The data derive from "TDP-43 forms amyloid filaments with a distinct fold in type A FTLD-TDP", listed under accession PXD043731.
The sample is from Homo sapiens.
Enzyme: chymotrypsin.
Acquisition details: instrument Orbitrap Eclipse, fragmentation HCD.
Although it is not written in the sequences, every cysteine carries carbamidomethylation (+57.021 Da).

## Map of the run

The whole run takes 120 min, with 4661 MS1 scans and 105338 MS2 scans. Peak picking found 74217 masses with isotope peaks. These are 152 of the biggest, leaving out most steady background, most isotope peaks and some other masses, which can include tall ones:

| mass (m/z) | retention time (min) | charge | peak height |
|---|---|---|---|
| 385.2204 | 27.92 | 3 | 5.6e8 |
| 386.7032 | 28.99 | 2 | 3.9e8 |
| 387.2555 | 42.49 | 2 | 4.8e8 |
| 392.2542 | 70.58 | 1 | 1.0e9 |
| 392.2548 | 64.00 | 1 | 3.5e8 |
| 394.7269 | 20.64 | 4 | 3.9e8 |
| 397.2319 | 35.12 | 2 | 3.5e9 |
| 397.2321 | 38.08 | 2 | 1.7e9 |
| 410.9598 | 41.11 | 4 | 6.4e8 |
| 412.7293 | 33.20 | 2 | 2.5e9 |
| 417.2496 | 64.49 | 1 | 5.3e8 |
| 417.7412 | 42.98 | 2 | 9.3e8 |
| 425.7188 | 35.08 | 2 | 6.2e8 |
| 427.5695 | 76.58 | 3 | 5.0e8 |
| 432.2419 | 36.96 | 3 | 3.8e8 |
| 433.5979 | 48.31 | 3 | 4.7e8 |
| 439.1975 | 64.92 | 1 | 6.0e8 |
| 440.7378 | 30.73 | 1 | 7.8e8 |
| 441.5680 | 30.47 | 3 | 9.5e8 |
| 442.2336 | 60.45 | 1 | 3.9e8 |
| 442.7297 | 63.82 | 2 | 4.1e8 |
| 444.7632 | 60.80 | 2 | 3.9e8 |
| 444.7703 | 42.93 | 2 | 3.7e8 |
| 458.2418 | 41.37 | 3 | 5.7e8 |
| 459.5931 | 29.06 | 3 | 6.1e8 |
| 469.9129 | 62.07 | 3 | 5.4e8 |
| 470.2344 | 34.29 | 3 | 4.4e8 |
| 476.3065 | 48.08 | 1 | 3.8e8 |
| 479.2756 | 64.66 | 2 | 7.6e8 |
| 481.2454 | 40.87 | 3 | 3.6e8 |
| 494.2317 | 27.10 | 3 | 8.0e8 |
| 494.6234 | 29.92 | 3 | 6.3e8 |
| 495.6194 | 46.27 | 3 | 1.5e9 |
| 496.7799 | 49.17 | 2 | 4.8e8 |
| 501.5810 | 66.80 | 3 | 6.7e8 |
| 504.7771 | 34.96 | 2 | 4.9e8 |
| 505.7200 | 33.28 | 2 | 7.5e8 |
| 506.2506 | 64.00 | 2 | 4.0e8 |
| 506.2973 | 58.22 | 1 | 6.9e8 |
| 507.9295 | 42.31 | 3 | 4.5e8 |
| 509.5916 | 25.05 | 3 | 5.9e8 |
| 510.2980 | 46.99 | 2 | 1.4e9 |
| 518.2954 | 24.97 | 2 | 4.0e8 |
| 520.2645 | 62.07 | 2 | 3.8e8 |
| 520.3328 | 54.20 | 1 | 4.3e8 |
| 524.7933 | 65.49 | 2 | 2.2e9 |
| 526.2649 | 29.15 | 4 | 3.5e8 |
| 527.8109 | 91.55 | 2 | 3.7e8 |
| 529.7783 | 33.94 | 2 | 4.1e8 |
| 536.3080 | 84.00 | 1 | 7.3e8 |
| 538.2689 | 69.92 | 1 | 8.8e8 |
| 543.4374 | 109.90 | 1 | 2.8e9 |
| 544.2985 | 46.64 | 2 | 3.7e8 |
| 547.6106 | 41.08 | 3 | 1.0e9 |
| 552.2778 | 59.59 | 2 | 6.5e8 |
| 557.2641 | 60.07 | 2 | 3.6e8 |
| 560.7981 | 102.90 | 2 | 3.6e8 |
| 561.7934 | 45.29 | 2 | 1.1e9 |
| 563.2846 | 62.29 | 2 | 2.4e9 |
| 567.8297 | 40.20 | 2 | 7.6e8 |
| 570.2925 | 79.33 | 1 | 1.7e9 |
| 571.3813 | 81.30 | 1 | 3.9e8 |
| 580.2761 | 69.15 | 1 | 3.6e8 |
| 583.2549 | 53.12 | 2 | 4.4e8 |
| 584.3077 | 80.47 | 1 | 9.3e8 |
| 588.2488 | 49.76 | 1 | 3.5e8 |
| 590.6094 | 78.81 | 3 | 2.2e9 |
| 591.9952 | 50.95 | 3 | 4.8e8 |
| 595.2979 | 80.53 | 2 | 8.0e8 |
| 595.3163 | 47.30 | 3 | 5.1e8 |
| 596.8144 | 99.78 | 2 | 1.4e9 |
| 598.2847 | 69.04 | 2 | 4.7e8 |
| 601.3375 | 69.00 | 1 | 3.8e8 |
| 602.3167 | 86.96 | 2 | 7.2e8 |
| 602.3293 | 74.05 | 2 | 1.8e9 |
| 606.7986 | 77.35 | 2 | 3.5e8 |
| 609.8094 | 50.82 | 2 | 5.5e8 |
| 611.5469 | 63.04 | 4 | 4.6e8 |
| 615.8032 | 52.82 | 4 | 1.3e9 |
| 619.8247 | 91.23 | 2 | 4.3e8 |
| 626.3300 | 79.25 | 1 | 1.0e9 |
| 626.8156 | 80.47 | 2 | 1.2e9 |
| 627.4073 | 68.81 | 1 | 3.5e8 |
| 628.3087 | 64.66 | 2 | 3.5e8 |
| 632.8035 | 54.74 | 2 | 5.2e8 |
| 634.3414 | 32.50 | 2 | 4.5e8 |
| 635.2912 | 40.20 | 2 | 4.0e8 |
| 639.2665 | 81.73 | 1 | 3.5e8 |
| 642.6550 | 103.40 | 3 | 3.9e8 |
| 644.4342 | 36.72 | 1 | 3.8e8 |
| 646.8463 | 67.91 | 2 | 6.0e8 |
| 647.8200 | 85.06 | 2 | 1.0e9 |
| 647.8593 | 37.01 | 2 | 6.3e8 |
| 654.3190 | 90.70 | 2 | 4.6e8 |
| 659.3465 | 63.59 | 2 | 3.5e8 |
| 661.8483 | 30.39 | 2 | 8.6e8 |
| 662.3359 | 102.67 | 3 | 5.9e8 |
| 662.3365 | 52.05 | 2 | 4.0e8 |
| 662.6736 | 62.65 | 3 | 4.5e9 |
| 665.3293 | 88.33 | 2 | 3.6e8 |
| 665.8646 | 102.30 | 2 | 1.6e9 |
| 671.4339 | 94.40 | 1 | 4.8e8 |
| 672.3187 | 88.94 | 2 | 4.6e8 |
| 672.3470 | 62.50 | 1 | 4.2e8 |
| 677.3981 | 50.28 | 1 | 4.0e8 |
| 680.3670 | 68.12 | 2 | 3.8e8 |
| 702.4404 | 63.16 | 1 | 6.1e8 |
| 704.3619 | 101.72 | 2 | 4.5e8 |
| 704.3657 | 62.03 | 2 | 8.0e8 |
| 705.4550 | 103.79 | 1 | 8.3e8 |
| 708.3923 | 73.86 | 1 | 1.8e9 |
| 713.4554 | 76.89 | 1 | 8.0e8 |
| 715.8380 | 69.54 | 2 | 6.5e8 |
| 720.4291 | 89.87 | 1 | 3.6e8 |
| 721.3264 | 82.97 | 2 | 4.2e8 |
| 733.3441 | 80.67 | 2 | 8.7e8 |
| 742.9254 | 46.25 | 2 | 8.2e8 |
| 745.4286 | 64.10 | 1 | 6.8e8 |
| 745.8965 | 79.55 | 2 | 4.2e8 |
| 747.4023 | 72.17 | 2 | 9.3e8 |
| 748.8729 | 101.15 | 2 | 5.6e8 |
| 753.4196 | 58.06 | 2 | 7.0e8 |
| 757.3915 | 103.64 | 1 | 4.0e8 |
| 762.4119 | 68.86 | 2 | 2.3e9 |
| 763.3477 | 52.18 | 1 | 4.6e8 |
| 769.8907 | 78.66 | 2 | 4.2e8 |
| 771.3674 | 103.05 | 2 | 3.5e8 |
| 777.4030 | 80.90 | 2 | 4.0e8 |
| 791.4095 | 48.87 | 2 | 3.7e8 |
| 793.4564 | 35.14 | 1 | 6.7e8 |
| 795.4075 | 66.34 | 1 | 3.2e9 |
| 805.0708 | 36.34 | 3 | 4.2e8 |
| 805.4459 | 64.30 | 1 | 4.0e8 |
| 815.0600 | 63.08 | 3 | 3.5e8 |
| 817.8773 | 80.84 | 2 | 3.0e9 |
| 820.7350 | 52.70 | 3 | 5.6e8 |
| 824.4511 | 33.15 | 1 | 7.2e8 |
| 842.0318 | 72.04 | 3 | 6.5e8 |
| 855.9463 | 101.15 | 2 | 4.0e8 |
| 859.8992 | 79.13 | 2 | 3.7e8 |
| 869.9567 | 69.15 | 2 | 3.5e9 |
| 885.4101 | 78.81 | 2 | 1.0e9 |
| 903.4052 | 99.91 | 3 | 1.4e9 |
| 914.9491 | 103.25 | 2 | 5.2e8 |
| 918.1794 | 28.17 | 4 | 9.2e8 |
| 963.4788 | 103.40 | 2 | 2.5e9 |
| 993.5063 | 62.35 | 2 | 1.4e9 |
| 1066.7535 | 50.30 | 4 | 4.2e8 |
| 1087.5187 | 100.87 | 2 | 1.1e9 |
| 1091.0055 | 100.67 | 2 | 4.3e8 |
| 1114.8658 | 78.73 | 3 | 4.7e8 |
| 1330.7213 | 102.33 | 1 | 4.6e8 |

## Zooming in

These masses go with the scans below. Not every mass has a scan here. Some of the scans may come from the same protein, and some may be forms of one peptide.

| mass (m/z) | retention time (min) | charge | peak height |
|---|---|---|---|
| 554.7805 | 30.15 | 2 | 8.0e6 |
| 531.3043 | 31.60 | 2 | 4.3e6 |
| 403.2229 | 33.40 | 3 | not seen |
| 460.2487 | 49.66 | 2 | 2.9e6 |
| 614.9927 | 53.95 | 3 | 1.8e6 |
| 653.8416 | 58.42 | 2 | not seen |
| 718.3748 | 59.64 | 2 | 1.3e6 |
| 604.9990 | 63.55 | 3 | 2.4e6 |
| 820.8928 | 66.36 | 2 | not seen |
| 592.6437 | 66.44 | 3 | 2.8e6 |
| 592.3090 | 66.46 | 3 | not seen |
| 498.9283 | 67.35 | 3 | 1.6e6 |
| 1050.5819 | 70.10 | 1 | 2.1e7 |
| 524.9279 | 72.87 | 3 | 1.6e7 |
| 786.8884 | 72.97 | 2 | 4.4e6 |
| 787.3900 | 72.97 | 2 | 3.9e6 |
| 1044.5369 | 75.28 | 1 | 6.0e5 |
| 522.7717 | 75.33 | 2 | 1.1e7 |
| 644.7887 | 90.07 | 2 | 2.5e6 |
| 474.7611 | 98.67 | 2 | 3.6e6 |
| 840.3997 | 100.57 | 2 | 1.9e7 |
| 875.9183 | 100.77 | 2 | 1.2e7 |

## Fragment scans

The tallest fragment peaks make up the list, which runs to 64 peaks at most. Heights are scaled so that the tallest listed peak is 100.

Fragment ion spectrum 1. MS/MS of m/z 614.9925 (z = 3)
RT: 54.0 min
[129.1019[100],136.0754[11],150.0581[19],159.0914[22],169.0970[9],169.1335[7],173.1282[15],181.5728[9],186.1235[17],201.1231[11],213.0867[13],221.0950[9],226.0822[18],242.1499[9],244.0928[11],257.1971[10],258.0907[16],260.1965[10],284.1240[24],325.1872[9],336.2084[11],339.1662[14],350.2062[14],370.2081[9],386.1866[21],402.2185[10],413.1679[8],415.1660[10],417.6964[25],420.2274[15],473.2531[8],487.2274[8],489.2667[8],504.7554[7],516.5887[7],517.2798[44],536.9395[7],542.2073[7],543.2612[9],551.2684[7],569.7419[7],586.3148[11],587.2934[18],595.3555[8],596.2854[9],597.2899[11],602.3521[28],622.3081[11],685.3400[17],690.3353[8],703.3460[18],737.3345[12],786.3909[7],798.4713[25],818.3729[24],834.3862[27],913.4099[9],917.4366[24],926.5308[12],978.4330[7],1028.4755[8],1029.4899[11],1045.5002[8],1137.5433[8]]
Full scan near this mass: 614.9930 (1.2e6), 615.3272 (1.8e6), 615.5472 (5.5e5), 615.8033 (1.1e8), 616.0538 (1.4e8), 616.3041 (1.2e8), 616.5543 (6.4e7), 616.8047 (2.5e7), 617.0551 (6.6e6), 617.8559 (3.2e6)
Peptide: TTSKAIPVQVDGEPCKL
Posterior probability: 99%
From: Diacylglycerol kinase zeta (DGKZ, Q13574)
Identified fragments:
260.1965,y2
420.2274,y3
517.2798,y4
703.3460,y6
818.3729,y7
917.4366,y8
1045.5002,y9
489.2667,b5
602.3521,b6
350.2062,b7^2
798.4713,b8
926.5308,b9
402.2185,y3-18
685.3400,y6-18
1028.4755,y9-17
284.1240,int(GEP)
325.1872,int(PVQ)
386.1866,int(PCK)

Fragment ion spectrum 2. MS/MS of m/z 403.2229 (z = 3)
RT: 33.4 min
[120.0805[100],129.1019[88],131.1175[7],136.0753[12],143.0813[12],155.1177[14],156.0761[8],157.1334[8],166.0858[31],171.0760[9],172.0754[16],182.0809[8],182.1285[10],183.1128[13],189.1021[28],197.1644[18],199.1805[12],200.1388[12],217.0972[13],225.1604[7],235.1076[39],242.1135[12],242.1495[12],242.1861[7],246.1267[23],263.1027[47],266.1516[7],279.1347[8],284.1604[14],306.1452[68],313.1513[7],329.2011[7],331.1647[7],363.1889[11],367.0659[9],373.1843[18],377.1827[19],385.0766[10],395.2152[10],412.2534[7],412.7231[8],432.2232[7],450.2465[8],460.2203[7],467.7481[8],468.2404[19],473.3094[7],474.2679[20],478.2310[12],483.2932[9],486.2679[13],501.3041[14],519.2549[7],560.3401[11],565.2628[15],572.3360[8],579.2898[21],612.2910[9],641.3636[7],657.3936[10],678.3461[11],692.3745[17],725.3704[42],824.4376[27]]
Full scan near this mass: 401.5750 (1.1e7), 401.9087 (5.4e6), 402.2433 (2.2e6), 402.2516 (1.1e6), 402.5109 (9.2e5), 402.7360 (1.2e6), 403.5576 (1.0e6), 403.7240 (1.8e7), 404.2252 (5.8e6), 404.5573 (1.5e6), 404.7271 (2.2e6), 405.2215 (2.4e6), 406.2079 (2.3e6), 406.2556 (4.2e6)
Peptide: AALQVGGHGERL
Posterior probability: 90%
From: Diacylglycerol kinase zeta (DGKZ, Q13574) (or a close relative)
Identified fragments:
474.2679,y4
725.3704,y7
363.1889,y7^2
824.4376,y8
412.7231,y8^2
143.0813,b2
483.2932,b5
467.7481,y9-18^2
468.2404,y9-17^2

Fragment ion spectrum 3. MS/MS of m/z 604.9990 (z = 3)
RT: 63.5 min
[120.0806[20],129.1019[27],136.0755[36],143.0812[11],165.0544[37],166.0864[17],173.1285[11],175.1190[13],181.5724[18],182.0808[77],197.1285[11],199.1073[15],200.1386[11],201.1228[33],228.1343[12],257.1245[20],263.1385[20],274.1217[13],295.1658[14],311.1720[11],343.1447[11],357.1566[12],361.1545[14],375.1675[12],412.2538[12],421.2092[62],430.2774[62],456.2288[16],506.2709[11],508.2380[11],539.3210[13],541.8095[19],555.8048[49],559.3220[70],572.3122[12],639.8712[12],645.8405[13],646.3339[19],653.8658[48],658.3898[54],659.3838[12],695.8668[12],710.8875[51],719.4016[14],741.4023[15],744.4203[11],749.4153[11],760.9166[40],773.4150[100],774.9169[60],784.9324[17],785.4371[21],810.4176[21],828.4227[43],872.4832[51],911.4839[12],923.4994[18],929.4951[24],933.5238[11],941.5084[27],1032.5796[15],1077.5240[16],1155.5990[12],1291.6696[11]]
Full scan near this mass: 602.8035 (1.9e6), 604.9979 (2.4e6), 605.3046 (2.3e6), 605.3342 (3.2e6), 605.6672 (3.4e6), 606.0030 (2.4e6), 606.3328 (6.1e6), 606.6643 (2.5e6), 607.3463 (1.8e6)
Peptide: AANINKESIVDVEGVVR
Posterior probability: 99%
From: Aspartate--tRNA ligase, cytoplasmic (DARS1, P14868)
Identified fragments:
175.1190,y1
430.2774,y4
559.3220,y5
658.3898,y6
773.4150,y7
872.4832,y8
143.0812,b2
257.1245,b3
828.4227,b8
941.5084,b9
1155.5990,b11
810.4176,b8-18
923.4994,b9-18

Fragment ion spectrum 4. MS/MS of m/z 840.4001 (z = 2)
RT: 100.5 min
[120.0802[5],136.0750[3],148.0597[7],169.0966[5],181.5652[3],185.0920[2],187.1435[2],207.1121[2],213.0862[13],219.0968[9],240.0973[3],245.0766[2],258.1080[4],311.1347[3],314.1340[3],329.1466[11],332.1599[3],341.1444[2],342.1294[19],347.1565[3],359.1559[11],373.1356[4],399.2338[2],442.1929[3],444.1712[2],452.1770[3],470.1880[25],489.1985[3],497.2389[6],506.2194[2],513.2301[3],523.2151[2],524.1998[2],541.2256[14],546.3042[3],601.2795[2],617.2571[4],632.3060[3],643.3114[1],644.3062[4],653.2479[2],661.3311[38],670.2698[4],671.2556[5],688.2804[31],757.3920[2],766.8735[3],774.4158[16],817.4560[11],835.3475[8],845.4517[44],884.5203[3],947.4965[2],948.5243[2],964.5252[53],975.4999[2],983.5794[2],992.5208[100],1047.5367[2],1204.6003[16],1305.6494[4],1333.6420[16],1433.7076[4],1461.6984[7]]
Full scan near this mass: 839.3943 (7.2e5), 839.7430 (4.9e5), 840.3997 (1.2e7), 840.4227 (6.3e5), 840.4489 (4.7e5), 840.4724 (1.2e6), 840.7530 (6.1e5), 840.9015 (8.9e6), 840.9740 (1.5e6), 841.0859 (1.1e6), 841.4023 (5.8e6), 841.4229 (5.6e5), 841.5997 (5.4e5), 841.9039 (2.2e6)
Peptide: REIFDIAFPDEQAE
Posterior probability: 99%
From: Lon protease homolog, mitochondrial (LONP1, P36776)
Identified fragments:
148.0597,y1
219.0968,y2
347.1565,y3
688.2804,y6
835.3475,y7
399.2338,b3
546.3042,b4
661.3311,b5
774.4158,b6
845.4517,b7
992.5208,b8
1204.6003,b10
1333.6420,b11
1461.6984,b12
766.8735,b13^2
329.1466,y3-18
670.2698,y6-18
671.2556,y6-17
644.3062,b5-17
757.3920,b6-17
975.4999,b8-17
817.4560,a7
964.5252,a8
1305.6494,a11
1433.7076,a12
185.0920,int(PD-28)
213.0862,int(PD)
240.0973,int(EQ-18)
245.0766,int(DE)
258.1080,int(EQ)
342.1294,int(PDE)
373.1356,int(DEQ)
444.1712,int(DEQA)
470.1880,int(PDEQ)
489.1985,int(FPDE)
541.2256,int(PDEQA)
120.0802,imm. F

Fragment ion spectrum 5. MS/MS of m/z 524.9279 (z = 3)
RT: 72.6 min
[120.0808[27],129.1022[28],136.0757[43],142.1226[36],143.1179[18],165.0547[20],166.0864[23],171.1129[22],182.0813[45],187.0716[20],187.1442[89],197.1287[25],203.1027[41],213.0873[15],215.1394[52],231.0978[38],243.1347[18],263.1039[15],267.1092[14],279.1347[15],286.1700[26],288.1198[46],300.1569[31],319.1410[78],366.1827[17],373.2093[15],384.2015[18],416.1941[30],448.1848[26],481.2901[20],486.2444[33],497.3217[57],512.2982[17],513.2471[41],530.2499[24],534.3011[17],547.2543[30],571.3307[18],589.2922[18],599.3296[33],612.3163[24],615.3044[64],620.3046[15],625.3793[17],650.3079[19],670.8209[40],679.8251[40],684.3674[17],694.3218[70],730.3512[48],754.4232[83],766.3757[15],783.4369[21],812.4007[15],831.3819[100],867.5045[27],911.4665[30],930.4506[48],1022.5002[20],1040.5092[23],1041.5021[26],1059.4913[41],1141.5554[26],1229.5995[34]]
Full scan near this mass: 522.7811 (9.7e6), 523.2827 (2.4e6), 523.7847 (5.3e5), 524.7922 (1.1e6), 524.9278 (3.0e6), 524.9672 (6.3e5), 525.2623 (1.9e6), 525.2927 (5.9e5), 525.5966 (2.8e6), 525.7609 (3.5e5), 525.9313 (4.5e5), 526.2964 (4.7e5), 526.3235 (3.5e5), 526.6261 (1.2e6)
Peptide: ITEGLEVHFVEHY
Posterior probability: 99%
From: Lon protease homolog, mitochondrial (LONP1, P36776)
Identified fragments:
182.0813,y1
319.1410,y2
448.1848,y3
547.2543,y4
694.3218,y5
831.3819,y6
416.1941,y6^2
930.4506,y7
1059.4913,y8
530.2499,y8^2
1229.5995,y10
615.3044,y10^2
679.8251,y11^2
730.3512,y12^2
215.1394,b2
670.8209,y11-18^2
197.1287,b2-18
187.1442,a2
143.1179,int(GL-28)
171.1129,int(GL)
187.0716,int(EG)
203.1027,int(TE-28)
213.0873,int(TE-18)
231.0978,int(TE)
243.1347,int(LE)
267.1092,int(EH)
288.1198,int(TEG)
300.1569,int(EGL)
384.2015,int(VHF)
513.2471,int(EVHF)
120.0808,imm. F
136.0757,imm. Y

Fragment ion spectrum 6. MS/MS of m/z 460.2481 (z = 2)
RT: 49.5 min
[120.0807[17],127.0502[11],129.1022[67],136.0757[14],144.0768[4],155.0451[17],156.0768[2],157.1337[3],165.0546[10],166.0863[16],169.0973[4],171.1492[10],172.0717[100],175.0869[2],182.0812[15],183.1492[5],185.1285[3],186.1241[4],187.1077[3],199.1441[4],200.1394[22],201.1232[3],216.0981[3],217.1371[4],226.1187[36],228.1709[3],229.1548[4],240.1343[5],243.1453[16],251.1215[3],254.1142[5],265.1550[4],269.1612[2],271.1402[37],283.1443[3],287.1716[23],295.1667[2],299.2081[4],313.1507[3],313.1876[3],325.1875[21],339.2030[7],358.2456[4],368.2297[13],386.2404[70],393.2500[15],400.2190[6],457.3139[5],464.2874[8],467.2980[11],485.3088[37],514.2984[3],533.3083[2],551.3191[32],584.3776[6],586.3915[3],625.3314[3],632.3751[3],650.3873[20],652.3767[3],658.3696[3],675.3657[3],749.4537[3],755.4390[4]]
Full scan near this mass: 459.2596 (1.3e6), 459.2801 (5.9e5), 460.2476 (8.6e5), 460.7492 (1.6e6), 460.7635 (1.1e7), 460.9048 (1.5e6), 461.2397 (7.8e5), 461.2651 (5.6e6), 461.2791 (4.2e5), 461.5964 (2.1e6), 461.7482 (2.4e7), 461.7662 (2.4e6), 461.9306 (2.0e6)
Peptide: LAQSPQLY
Posterior probability: 80%
Alternative assignments: KVASVDPGF, 15%
From: Aspartate--tRNA ligase, cytoplasmic (DARS1, P14868), if the peptide is right
Identified fragments, assuming the first:
182.0812,y1
295.1667,y2
185.1285,b2
313.1876,b3
400.2190,b4
625.3314,b6
157.1337,a2
136.0757,imm. Y
Apparently also in the isolation window: GNVVSAKVF (2+, m/z 460.76): y1 166.0863, b2 172.0717, y2 265.1550, b3 271.1402, y3 393.2500, y4 464.2874, y5 551.3191, y6 650.3873, y7 749.4537, b8 755.4390

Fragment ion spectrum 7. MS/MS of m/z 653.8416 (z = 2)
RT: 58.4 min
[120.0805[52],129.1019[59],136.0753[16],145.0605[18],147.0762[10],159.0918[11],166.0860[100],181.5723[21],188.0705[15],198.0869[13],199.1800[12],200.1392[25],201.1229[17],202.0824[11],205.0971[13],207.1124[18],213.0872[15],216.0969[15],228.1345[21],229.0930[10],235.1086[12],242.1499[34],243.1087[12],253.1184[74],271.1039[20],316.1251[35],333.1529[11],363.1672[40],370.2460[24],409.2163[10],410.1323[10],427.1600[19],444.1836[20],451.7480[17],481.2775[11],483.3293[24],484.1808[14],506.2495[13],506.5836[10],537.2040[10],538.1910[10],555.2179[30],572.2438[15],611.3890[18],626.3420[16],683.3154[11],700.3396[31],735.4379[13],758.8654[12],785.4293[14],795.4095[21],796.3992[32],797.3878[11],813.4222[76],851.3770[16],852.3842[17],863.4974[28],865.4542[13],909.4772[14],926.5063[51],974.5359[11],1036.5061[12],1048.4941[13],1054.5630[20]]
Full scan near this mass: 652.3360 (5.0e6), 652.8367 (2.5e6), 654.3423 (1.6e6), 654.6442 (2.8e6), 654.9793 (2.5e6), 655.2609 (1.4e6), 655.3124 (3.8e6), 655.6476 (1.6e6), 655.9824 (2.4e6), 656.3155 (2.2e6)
Peptide: SGGNQGAKIIQSF
Posterior probability: 99%
From: Diacylglycerol kinase zeta (DGKZ, Q13574)
Identified fragments:
166.0860,y1
253.1184,y2
735.4379,y6
863.4974,y8
145.0605,b2
202.0824,b3
316.1251,b4
444.1836,b5
572.2438,b7
700.3396,b8
813.4222,b9
926.5063,b10
1054.5630,b11
235.1086,y2-18
363.1672,y3-18
974.5359,y9-17
427.1600,b5-17
484.1808,b6-17
555.2179,b7-17
683.3154,b8-17
795.4095,b9-18
796.3992,b9-17
909.4772,b10-17
785.4293,a9
198.0869,int(QS-18)
200.1392,int(AK)
216.0969,int(QS)
229.0930,int(GGN)
242.1499,int(IQ)
243.1087,int(NQ)
370.2460,int(GAKI)
483.3293,int(KIIQ)
120.0805,imm. F

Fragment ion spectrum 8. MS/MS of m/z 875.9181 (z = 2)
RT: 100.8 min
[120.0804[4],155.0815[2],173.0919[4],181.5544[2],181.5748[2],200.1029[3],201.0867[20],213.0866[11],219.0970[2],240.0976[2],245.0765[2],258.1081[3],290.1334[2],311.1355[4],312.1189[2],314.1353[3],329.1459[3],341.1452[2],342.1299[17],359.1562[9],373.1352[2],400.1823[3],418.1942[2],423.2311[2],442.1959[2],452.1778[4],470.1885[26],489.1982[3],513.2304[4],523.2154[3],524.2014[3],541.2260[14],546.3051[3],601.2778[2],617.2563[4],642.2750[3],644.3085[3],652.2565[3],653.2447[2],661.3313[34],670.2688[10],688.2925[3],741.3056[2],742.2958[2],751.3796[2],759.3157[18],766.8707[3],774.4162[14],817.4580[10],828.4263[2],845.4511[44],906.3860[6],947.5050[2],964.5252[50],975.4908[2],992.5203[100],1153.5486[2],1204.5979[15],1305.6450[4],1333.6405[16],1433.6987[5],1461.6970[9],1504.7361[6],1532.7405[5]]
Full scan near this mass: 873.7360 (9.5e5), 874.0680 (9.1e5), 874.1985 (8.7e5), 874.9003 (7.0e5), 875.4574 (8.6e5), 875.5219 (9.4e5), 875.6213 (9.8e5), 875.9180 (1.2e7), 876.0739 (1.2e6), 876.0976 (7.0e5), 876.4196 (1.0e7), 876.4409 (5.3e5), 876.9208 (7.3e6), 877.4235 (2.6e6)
Relative to scan 4, this peptide measures about 71.04 Da heavier. Shared peaks include that scan's b5, b6, b7, b8, b10, b11, b12 and b13^2. Shifted by that mass: that scan's y1 to 219.0970 (y2 here), y2 to 290.1334 (y3 here), y3 to 418.1942 (y4 here), y6 to 759.3157 (y7 here), y7 to 906.3860 (y8 here).
Peptide: REIFDIAFPDEQAEA
Posterior probability: 99%
From: Lon protease homolog, mitochondrial (LONP1, P36776)
Identified fragments:
219.0970,y2
290.1334,y3
418.1942,y4
759.3157,y7
906.3860,y8
546.3051,b4
661.3313,b5
774.4162,b6
845.4511,b7
423.2311,b7^2
992.5203,b8
1204.5979,b10
1333.6405,b11
1461.6970,b12
1532.7405,b13
766.8707,b13^2
201.0867,y2-18
400.1823,y4-18
741.3056,y7-18
742.2958,y7-17
644.3085,b5-17
828.4263,b7-17
975.4908,b8-17
817.4580,a7
964.5252,a8
1305.6450,a11
1433.6987,a12
1504.7361,a13
200.1029,int(QA)
213.0866,int(PD)
240.0976,int(EQ-18)
245.0765,int(DE)
258.1081,int(EQ)
311.1355,int(EQA-18)
329.1459,int(EQA)
342.1299,int(PDE)
373.1352,int(DEQ)
470.1885,int(PDEQ)
489.1982,int(FPDE)
541.2260,int(PDEQA)
670.2688,int(PDEQAE)
120.0804,imm. F

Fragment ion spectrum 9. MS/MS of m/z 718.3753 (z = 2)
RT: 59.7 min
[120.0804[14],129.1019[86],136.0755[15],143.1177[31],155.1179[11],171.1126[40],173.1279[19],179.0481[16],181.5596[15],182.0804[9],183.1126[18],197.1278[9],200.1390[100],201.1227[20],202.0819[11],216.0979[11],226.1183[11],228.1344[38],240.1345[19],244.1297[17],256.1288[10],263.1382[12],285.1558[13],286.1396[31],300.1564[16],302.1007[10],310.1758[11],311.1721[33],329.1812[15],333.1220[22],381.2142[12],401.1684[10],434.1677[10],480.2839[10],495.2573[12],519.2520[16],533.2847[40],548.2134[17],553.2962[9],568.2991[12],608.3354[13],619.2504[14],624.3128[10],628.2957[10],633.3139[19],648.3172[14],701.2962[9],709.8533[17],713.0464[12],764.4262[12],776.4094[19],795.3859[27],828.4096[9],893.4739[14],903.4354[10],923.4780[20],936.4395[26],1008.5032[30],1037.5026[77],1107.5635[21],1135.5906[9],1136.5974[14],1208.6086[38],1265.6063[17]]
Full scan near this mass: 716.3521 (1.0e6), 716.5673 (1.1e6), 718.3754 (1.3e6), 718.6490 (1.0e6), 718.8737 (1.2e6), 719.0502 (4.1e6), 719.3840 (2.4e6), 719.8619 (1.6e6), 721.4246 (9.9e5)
Peptide: NLTVDEGVQVAKY
Posterior probability: 99%
From: General transcription and DNA repair factor IIH helicase subunit XPD (ERCC2, P18074)
Identified fragments:
182.0804,y1
310.1758,y2
381.2142,y3
480.2839,y4
608.3354,y5
764.4262,y7
893.4739,y8
1008.5032,y9
1107.5635,y10
1208.6086,y11
228.1344,b2
329.1812,b3
828.4096,b8
311.1721,b3-18
200.1390,a2
709.8533,parent-17^2
285.1558,int(GVQ)
286.1396,int(EGV)
302.1007,int(DEG)
401.1684,int(VDEG)
136.0755,imm. Y

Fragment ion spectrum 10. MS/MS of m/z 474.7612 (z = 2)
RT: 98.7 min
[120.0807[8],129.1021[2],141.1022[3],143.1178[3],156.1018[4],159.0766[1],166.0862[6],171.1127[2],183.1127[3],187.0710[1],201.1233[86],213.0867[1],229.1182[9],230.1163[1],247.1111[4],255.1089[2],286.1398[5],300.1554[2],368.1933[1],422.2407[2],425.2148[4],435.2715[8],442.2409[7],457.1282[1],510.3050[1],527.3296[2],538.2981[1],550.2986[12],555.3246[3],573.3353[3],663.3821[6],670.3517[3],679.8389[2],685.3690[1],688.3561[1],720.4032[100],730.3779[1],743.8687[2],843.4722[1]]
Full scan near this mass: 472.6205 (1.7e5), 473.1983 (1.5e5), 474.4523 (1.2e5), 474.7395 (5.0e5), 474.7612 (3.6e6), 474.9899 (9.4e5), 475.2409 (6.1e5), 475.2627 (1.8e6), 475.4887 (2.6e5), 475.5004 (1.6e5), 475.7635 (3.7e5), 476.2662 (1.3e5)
Peptide: DIGLDRIF
Posterior probability: 80%
Alternative assignments: LDGIDRIF, 20%
From: Inward rectifier potassium channel 4 (KCNJ4, P48050), if the peptide is right
Identified fragments, assuming the first:
166.0862,y1
435.2715,y3
550.2986,y4
663.3821,y5
720.4032,y6
229.1182,b2
286.1398,b3
670.3517,b6
201.1233,a2
143.1178,int(IG-28)
171.1127,int(IG)
442.2409,int(GLDR)
120.0807,imm. F

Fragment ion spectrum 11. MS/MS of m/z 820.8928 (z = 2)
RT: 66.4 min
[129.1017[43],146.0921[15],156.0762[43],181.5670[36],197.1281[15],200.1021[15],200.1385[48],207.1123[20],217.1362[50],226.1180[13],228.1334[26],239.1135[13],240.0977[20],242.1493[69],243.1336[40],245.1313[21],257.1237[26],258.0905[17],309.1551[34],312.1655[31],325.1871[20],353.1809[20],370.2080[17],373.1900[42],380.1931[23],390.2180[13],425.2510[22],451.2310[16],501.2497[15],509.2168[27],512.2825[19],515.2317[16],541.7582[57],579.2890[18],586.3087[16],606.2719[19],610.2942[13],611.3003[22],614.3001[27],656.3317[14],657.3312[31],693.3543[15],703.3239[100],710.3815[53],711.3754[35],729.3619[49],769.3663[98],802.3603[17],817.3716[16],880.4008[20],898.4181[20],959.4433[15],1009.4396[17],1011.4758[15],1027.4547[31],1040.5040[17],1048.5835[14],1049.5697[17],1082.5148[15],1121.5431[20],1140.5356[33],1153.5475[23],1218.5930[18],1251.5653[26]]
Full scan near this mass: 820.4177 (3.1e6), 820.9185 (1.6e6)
Peptide: MLQQIEEPCSLGVH
Posterior probability: 99%
From: Diacylglycerol kinase zeta (DGKZ, Q13574)
Identified fragments:
156.0762,y1
312.1655,y3
425.2510,y4
512.2825,y5
769.3663,y7
1027.4547,y9
1140.5356,y10
245.1313,b2
373.1900,b3
501.2497,b4
880.4008,y8-18
1009.4396,y9-18
1251.5653,y11-17
217.1362,a2
370.2080,int(LQQ)
515.2317,int(PCSLG)
614.3001,int(PCSLGV)

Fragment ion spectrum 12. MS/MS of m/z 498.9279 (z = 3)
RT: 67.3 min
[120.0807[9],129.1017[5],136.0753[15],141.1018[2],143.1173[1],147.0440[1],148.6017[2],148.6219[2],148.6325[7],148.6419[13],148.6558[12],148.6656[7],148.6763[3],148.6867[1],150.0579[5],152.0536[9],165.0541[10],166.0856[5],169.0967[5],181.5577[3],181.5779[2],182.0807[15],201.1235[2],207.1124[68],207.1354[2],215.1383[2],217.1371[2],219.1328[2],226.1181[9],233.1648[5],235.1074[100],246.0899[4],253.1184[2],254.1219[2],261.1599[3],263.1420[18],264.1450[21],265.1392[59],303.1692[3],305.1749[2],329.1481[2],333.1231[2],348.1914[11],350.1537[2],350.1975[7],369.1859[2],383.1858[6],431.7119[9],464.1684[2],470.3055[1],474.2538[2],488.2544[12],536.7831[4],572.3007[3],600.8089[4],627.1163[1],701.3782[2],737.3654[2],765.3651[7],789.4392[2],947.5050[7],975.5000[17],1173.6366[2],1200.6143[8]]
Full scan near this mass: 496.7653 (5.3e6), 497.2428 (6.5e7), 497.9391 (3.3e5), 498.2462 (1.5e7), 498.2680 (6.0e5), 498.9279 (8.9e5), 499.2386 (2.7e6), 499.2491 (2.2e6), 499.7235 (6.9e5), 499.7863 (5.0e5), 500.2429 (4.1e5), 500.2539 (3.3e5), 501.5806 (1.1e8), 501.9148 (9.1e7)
Peptide: DAHGREVPLPAGIY
Posterior probability: 99%
From: General transcription and DNA repair factor IIH helicase subunit XPD (ERCC2, P18074)
Identified fragments:
182.0807,y1
765.3651,b7
383.1858,b7^2
431.7119,b8^2
975.5000,b9
488.2544,b9^2
536.7831,b10^2
572.3007,b11^2
1200.6143,b12
600.8089,b12^2
737.3654,a7
947.5050,a9
136.0753,imm. Y

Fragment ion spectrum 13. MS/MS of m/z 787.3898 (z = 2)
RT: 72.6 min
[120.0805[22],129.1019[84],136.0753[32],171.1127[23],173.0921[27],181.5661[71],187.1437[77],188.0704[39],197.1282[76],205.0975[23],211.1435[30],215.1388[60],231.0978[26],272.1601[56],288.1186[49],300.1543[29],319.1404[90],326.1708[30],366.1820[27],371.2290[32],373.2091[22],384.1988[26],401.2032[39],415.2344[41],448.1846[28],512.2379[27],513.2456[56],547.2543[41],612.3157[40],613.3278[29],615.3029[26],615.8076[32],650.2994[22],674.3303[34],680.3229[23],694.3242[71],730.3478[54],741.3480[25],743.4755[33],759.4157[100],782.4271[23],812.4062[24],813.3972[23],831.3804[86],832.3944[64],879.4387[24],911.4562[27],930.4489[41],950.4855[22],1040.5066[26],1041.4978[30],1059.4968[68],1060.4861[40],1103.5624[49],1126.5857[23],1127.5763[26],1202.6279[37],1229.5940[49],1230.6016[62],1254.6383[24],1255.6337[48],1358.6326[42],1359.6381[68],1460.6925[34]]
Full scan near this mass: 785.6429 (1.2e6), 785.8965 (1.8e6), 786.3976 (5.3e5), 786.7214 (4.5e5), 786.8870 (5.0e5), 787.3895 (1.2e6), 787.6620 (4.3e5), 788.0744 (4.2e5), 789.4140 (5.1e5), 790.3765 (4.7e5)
Peptide: ITEGLEVHFVEHY as its M+1 isotope
Posterior probability: 99%
From: Lon protease homolog, mitochondrial (LONP1, P36776)
Identified fragments:
319.1404,y2
448.1846,y3
547.2543,y4
694.3242,y5
831.3804,y6
930.4489,y7
1059.4968,y8
1229.5940,y10
615.3029,y10^2
1358.6326,y11
730.3478,y12^2
215.1388,b2
401.2032,b4
1254.6383,b11
197.1282,b2-18
326.1708,b3-18
187.1437,a2
373.2091,a4
288.1186,int(TEG)
300.1543,int(EGL)
513.2456,int(EVHF)
120.0805,imm. F
136.0753,imm. Y
615.8076,y10^2 M+1
1230.6016,y10 M+1
1255.6337,b11 M+1
1359.6381,y11 M+1

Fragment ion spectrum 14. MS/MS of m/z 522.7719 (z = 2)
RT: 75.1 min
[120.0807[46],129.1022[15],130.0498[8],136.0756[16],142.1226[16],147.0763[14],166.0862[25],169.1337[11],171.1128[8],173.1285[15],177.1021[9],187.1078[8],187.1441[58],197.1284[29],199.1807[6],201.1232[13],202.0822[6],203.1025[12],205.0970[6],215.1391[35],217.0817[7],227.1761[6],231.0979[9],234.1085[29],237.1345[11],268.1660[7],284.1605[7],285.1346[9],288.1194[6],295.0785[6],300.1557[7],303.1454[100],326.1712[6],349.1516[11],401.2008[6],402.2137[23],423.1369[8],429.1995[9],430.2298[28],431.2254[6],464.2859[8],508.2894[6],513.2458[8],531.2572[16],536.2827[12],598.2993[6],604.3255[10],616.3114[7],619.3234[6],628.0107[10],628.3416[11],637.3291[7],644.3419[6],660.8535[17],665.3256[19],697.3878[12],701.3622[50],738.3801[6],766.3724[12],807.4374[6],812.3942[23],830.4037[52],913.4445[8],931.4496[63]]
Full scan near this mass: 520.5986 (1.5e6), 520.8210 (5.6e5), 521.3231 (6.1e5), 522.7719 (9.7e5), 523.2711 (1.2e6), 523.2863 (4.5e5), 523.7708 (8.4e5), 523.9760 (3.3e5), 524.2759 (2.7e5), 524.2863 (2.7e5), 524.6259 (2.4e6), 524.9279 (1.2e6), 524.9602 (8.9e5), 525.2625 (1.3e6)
Compared with scan 5, the neutral mass is about 528.23 Da lighter. Recurring here: scan 5's b2. Moved by the same mass: that scan's y5 to 166.0862 (y1 here), y6 to 303.1454 (y2 here), y7 to 402.2137 (y3 here), y8 to 531.2572 (y4 here), y10 to 701.3622 (y6 here).
Peptide: ITEGLEVHF
Posterior probability: 99%
From: Lon protease homolog, mitochondrial (LONP1, P36776)
Identified fragments:
166.0862,y1
303.1454,y2
402.2137,y3
531.2572,y4
644.3419,y5
701.3622,y6
830.4037,y7
931.4496,y8
215.1391,b2
401.2008,b4
285.1346,y2-18
513.2458,y4-18
812.3942,y7-18
913.4445,y8-18
197.1284,b2-18
326.1712,b3-18
431.2254,b8-18^2
187.1441,a2
171.1128,int(GL)
203.1025,int(TE-28)
231.0979,int(TE)
237.1345,int(VH)
288.1194,int(TEG)
300.1557,int(EGL)
429.1995,int(EGLE)
120.0807,imm. F

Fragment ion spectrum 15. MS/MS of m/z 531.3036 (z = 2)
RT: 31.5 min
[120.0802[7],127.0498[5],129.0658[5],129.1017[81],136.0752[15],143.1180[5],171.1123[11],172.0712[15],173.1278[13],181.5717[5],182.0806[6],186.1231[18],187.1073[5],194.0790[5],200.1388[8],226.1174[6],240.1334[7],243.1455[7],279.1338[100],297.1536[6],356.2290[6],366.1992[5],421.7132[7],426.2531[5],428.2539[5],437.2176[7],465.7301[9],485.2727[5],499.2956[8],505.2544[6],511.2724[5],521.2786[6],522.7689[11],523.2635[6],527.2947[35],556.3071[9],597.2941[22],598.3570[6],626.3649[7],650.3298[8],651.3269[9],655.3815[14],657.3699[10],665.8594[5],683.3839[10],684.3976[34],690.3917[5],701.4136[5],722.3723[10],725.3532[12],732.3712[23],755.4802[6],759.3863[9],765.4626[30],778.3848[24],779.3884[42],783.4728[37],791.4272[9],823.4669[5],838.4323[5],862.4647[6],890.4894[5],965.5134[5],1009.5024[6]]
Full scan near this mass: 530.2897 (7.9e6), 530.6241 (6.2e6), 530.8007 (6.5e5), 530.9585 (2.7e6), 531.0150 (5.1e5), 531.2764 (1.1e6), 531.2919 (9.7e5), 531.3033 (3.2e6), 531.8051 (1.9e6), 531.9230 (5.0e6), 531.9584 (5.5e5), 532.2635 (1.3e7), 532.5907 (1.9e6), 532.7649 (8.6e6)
Peptide: KGIEAGKVPY
Posterior probability: 99%
From: Transmembrane protein 135 (TMEM135, Q86UB9)
Identified fragments:
182.0806,y1
279.1338,y2
186.1231,b2
428.2539,b4
556.3071,b6
684.3976,b7
783.4728,b8
765.4626,b8-18
755.4802,a8
356.2290,int(AGKV)
136.0752,imm. Y

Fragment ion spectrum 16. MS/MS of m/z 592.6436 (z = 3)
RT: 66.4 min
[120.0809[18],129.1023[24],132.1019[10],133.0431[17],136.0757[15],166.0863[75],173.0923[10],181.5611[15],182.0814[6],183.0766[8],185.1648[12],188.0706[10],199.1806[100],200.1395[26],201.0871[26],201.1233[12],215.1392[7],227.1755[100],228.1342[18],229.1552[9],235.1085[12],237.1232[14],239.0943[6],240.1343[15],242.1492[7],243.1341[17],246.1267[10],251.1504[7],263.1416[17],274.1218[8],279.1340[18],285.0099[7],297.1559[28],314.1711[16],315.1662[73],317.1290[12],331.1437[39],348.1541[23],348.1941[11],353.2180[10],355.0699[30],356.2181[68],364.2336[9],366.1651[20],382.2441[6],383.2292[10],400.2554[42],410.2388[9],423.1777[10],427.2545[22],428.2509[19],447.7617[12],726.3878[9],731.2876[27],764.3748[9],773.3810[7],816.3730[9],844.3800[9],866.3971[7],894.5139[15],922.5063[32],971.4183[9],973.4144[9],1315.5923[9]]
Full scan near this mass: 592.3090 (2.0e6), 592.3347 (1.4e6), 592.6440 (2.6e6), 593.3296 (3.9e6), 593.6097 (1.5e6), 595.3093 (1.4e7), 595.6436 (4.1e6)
Peptide: DRCQGNLETLQKTVL as its M+1 isotope
Posterior probability: 50%
Alternative assignments: another sequence or form, 50%
From: General transcription and DNA repair factor IIH helicase subunit XPD (ERCC2, P18074), if the peptide is right
Identified fragments:
132.1019,y1
731.2876,b6
844.3800,b7
973.4144,b8
1315.5923,b11
816.3730,a7
133.0431,imm. C(cam)

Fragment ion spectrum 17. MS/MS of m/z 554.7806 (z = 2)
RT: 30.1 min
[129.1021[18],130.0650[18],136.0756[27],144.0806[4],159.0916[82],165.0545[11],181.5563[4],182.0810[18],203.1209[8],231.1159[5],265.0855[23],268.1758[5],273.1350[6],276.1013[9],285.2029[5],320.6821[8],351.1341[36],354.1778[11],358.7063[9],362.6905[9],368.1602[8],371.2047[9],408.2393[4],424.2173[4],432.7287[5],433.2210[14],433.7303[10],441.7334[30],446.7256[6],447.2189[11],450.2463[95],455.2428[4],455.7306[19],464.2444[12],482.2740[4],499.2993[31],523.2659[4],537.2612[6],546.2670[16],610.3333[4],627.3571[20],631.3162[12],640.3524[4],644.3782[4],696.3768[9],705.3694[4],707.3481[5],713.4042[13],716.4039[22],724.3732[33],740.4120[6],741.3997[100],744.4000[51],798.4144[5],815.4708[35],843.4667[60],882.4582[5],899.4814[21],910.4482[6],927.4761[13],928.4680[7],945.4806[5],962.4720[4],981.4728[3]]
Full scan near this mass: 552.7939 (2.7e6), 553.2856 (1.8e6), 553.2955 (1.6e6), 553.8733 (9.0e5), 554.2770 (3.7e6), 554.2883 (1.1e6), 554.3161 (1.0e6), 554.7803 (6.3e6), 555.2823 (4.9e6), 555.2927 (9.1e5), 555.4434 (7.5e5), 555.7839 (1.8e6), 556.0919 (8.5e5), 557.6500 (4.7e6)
Peptide: KRVDQNWY
Posterior probability: 98%
From: Sorbin and SH3 domain-containing protein 2 (SORBS2, O94875)
Identified fragments:
182.0810,y1
368.1602,y2
285.2029,b2
499.2993,b4
627.3571,b5
741.3997,b6
371.2047,b6^2
927.4761,b7
464.2444,b7^2
268.1758,b2-17
482.2740,b4-17
610.3333,b5-17
724.3732,b6-17
362.6905,b6-17^2
910.4482,b7-17
455.2428,b7-18^2
455.7306,b7-17^2
713.4042,a6
899.4814,a7
546.2670,parent-17^2
136.0756,imm. Y
159.0916,imm. W

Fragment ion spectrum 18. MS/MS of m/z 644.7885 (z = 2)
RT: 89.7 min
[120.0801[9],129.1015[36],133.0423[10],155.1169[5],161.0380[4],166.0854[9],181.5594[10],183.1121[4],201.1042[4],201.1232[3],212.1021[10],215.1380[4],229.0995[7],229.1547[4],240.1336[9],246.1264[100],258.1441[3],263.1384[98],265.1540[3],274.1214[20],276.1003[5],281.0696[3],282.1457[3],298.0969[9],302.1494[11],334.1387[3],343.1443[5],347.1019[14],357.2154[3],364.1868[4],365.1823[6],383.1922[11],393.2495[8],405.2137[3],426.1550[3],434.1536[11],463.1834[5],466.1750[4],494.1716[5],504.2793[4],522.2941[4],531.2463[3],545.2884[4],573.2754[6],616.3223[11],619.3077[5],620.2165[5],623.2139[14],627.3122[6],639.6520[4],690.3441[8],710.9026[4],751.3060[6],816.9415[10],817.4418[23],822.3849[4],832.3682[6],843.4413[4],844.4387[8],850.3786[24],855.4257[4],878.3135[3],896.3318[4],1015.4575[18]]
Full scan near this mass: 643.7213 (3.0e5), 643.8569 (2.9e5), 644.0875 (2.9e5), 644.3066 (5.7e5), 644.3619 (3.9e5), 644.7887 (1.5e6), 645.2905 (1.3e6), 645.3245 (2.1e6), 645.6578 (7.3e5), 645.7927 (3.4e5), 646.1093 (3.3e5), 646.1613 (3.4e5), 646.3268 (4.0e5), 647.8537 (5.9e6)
Peptide: CICADFEKVF
Posterior probability: 99%
From: Aspartate--tRNA ligase, cytoplasmic (DARS1, P14868)
Identified fragments:
166.0854,y1
265.1540,y2
393.2495,y3
522.2941,y4
855.4257,y7
1015.4575,y8
274.1214,b2
434.1536,b3
620.2165,b5
896.3318,b7
504.2793,y4-18
878.3135,b7-18
133.0423,a1
246.1264,a2
334.1387,int(ADF)
347.1019,int(CAD)
357.2154,int(EKV)
405.2137,int(FEK)
463.1834,int(ADFE)
494.1716,int(CADF)
120.0801,imm. F

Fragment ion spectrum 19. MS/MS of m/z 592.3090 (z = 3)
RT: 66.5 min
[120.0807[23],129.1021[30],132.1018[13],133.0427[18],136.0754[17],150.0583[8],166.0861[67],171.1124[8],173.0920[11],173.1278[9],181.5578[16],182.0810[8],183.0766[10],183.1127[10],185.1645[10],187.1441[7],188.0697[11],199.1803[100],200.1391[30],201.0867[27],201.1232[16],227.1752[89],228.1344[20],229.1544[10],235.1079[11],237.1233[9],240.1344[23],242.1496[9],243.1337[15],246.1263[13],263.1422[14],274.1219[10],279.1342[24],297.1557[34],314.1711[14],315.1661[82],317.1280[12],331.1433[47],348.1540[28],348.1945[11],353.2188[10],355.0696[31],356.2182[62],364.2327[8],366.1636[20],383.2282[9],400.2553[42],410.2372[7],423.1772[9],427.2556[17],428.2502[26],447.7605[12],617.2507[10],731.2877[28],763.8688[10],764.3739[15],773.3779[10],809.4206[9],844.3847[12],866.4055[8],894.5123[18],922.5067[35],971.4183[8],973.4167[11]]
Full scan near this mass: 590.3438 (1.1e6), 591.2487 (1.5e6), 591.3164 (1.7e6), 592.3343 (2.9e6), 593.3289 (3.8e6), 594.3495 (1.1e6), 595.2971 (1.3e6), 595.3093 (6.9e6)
Peptide: DRCQGNLETLQKTVL
Posterior probability: 90%
From: General transcription and DNA repair factor IIH helicase subunit XPD (ERCC2, P18074)
Identified fragments:
132.1018,y1
617.2507,b5
731.2877,b6
844.3847,b7
973.4167,b8
763.8688,b13-18^2
764.3739,b13-17^2
133.0427,imm. C(cam)

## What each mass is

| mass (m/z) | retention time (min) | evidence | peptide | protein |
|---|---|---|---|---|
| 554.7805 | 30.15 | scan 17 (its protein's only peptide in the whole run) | KRVDQNWY | SORBS2 (rests on one peptide) |
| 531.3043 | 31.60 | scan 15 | KGIEAGKVPY | TMEM135 |
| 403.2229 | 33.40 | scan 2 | AALQVGGHGERL | DGKZ (or a close relative) |
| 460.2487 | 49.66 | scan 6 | LAQSPQLY (uncertain) | DARS1, if the peptide is right |
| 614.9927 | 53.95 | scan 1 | TTSKAIPVQVDGEPCKL | DGKZ |
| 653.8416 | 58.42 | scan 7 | SGGNQGAKIIQSF | DGKZ |
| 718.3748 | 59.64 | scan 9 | NLTVDEGVQVAKY | ERCC2 |
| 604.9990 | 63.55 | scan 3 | AANINKESIVDVEGVVR | DARS1 |
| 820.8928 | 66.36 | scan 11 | MLQQIEEPCSLGVH | DGKZ |
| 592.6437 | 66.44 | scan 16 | DRCQGNLETLQKTVL as its M+1 isotope (uncertain) | ERCC2, if the peptide is right |
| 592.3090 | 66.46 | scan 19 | DRCQGNLETLQKTVL | ERCC2 |
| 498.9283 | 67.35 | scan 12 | DAHGREVPLPAGIY | ERCC2 |
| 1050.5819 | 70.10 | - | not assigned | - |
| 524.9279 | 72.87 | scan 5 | ITEGLEVHFVEHY | LONP1 |
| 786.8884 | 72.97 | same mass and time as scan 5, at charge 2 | ITEGLEVHFVEHY | LONP1 |
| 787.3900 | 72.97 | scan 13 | ITEGLEVHFVEHY as its M+1 isotope | LONP1 |
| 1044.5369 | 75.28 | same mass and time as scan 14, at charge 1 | ITEGLEVHF | LONP1 |
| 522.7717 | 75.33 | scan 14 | ITEGLEVHF | LONP1 |
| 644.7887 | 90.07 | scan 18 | CICADFEKVF | DARS1 |
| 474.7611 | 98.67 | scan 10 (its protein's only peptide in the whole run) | DIGLDRIF (uncertain) | KCNJ4, if the peptide is right (rests on one peptide) |
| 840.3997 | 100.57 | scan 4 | REIFDIAFPDEQAE | LONP1 |
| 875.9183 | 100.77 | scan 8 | REIFDIAFPDEQAEA | LONP1 |

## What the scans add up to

- Scans 1, 2, 7 and 11: 4 peptides of Diacylglycerol kinase zeta (DGKZ, Q13574). These scans cover residues 222-235, 304-316, 570-581 and 590-606 of its 928 residues. 1 of the peptides could also come from a close relative.
- Scans 3 and 18: 2 peptides of Aspartate--tRNA ligase, cytoplasmic (DARS1, P14868). These scans cover residues 105-121 and 257-266 of its 501 residues. Scan 6 may belong here too.
- Scans 4, 5, 8, 13 and 14: 4 peptides of Lon protease homolog, mitochondrial (LONP1, P36776). These scans cover residues 927-954 of its 959 residues.
- Scans 9, 12 and 19: 3 peptides of General transcription and DNA repair factor IIH helicase subunit XPD (ERCC2, P18074). These scans cover residues 162-175, 257-271 and 707-719 of its 760 residues. Scan 16 may belong here too.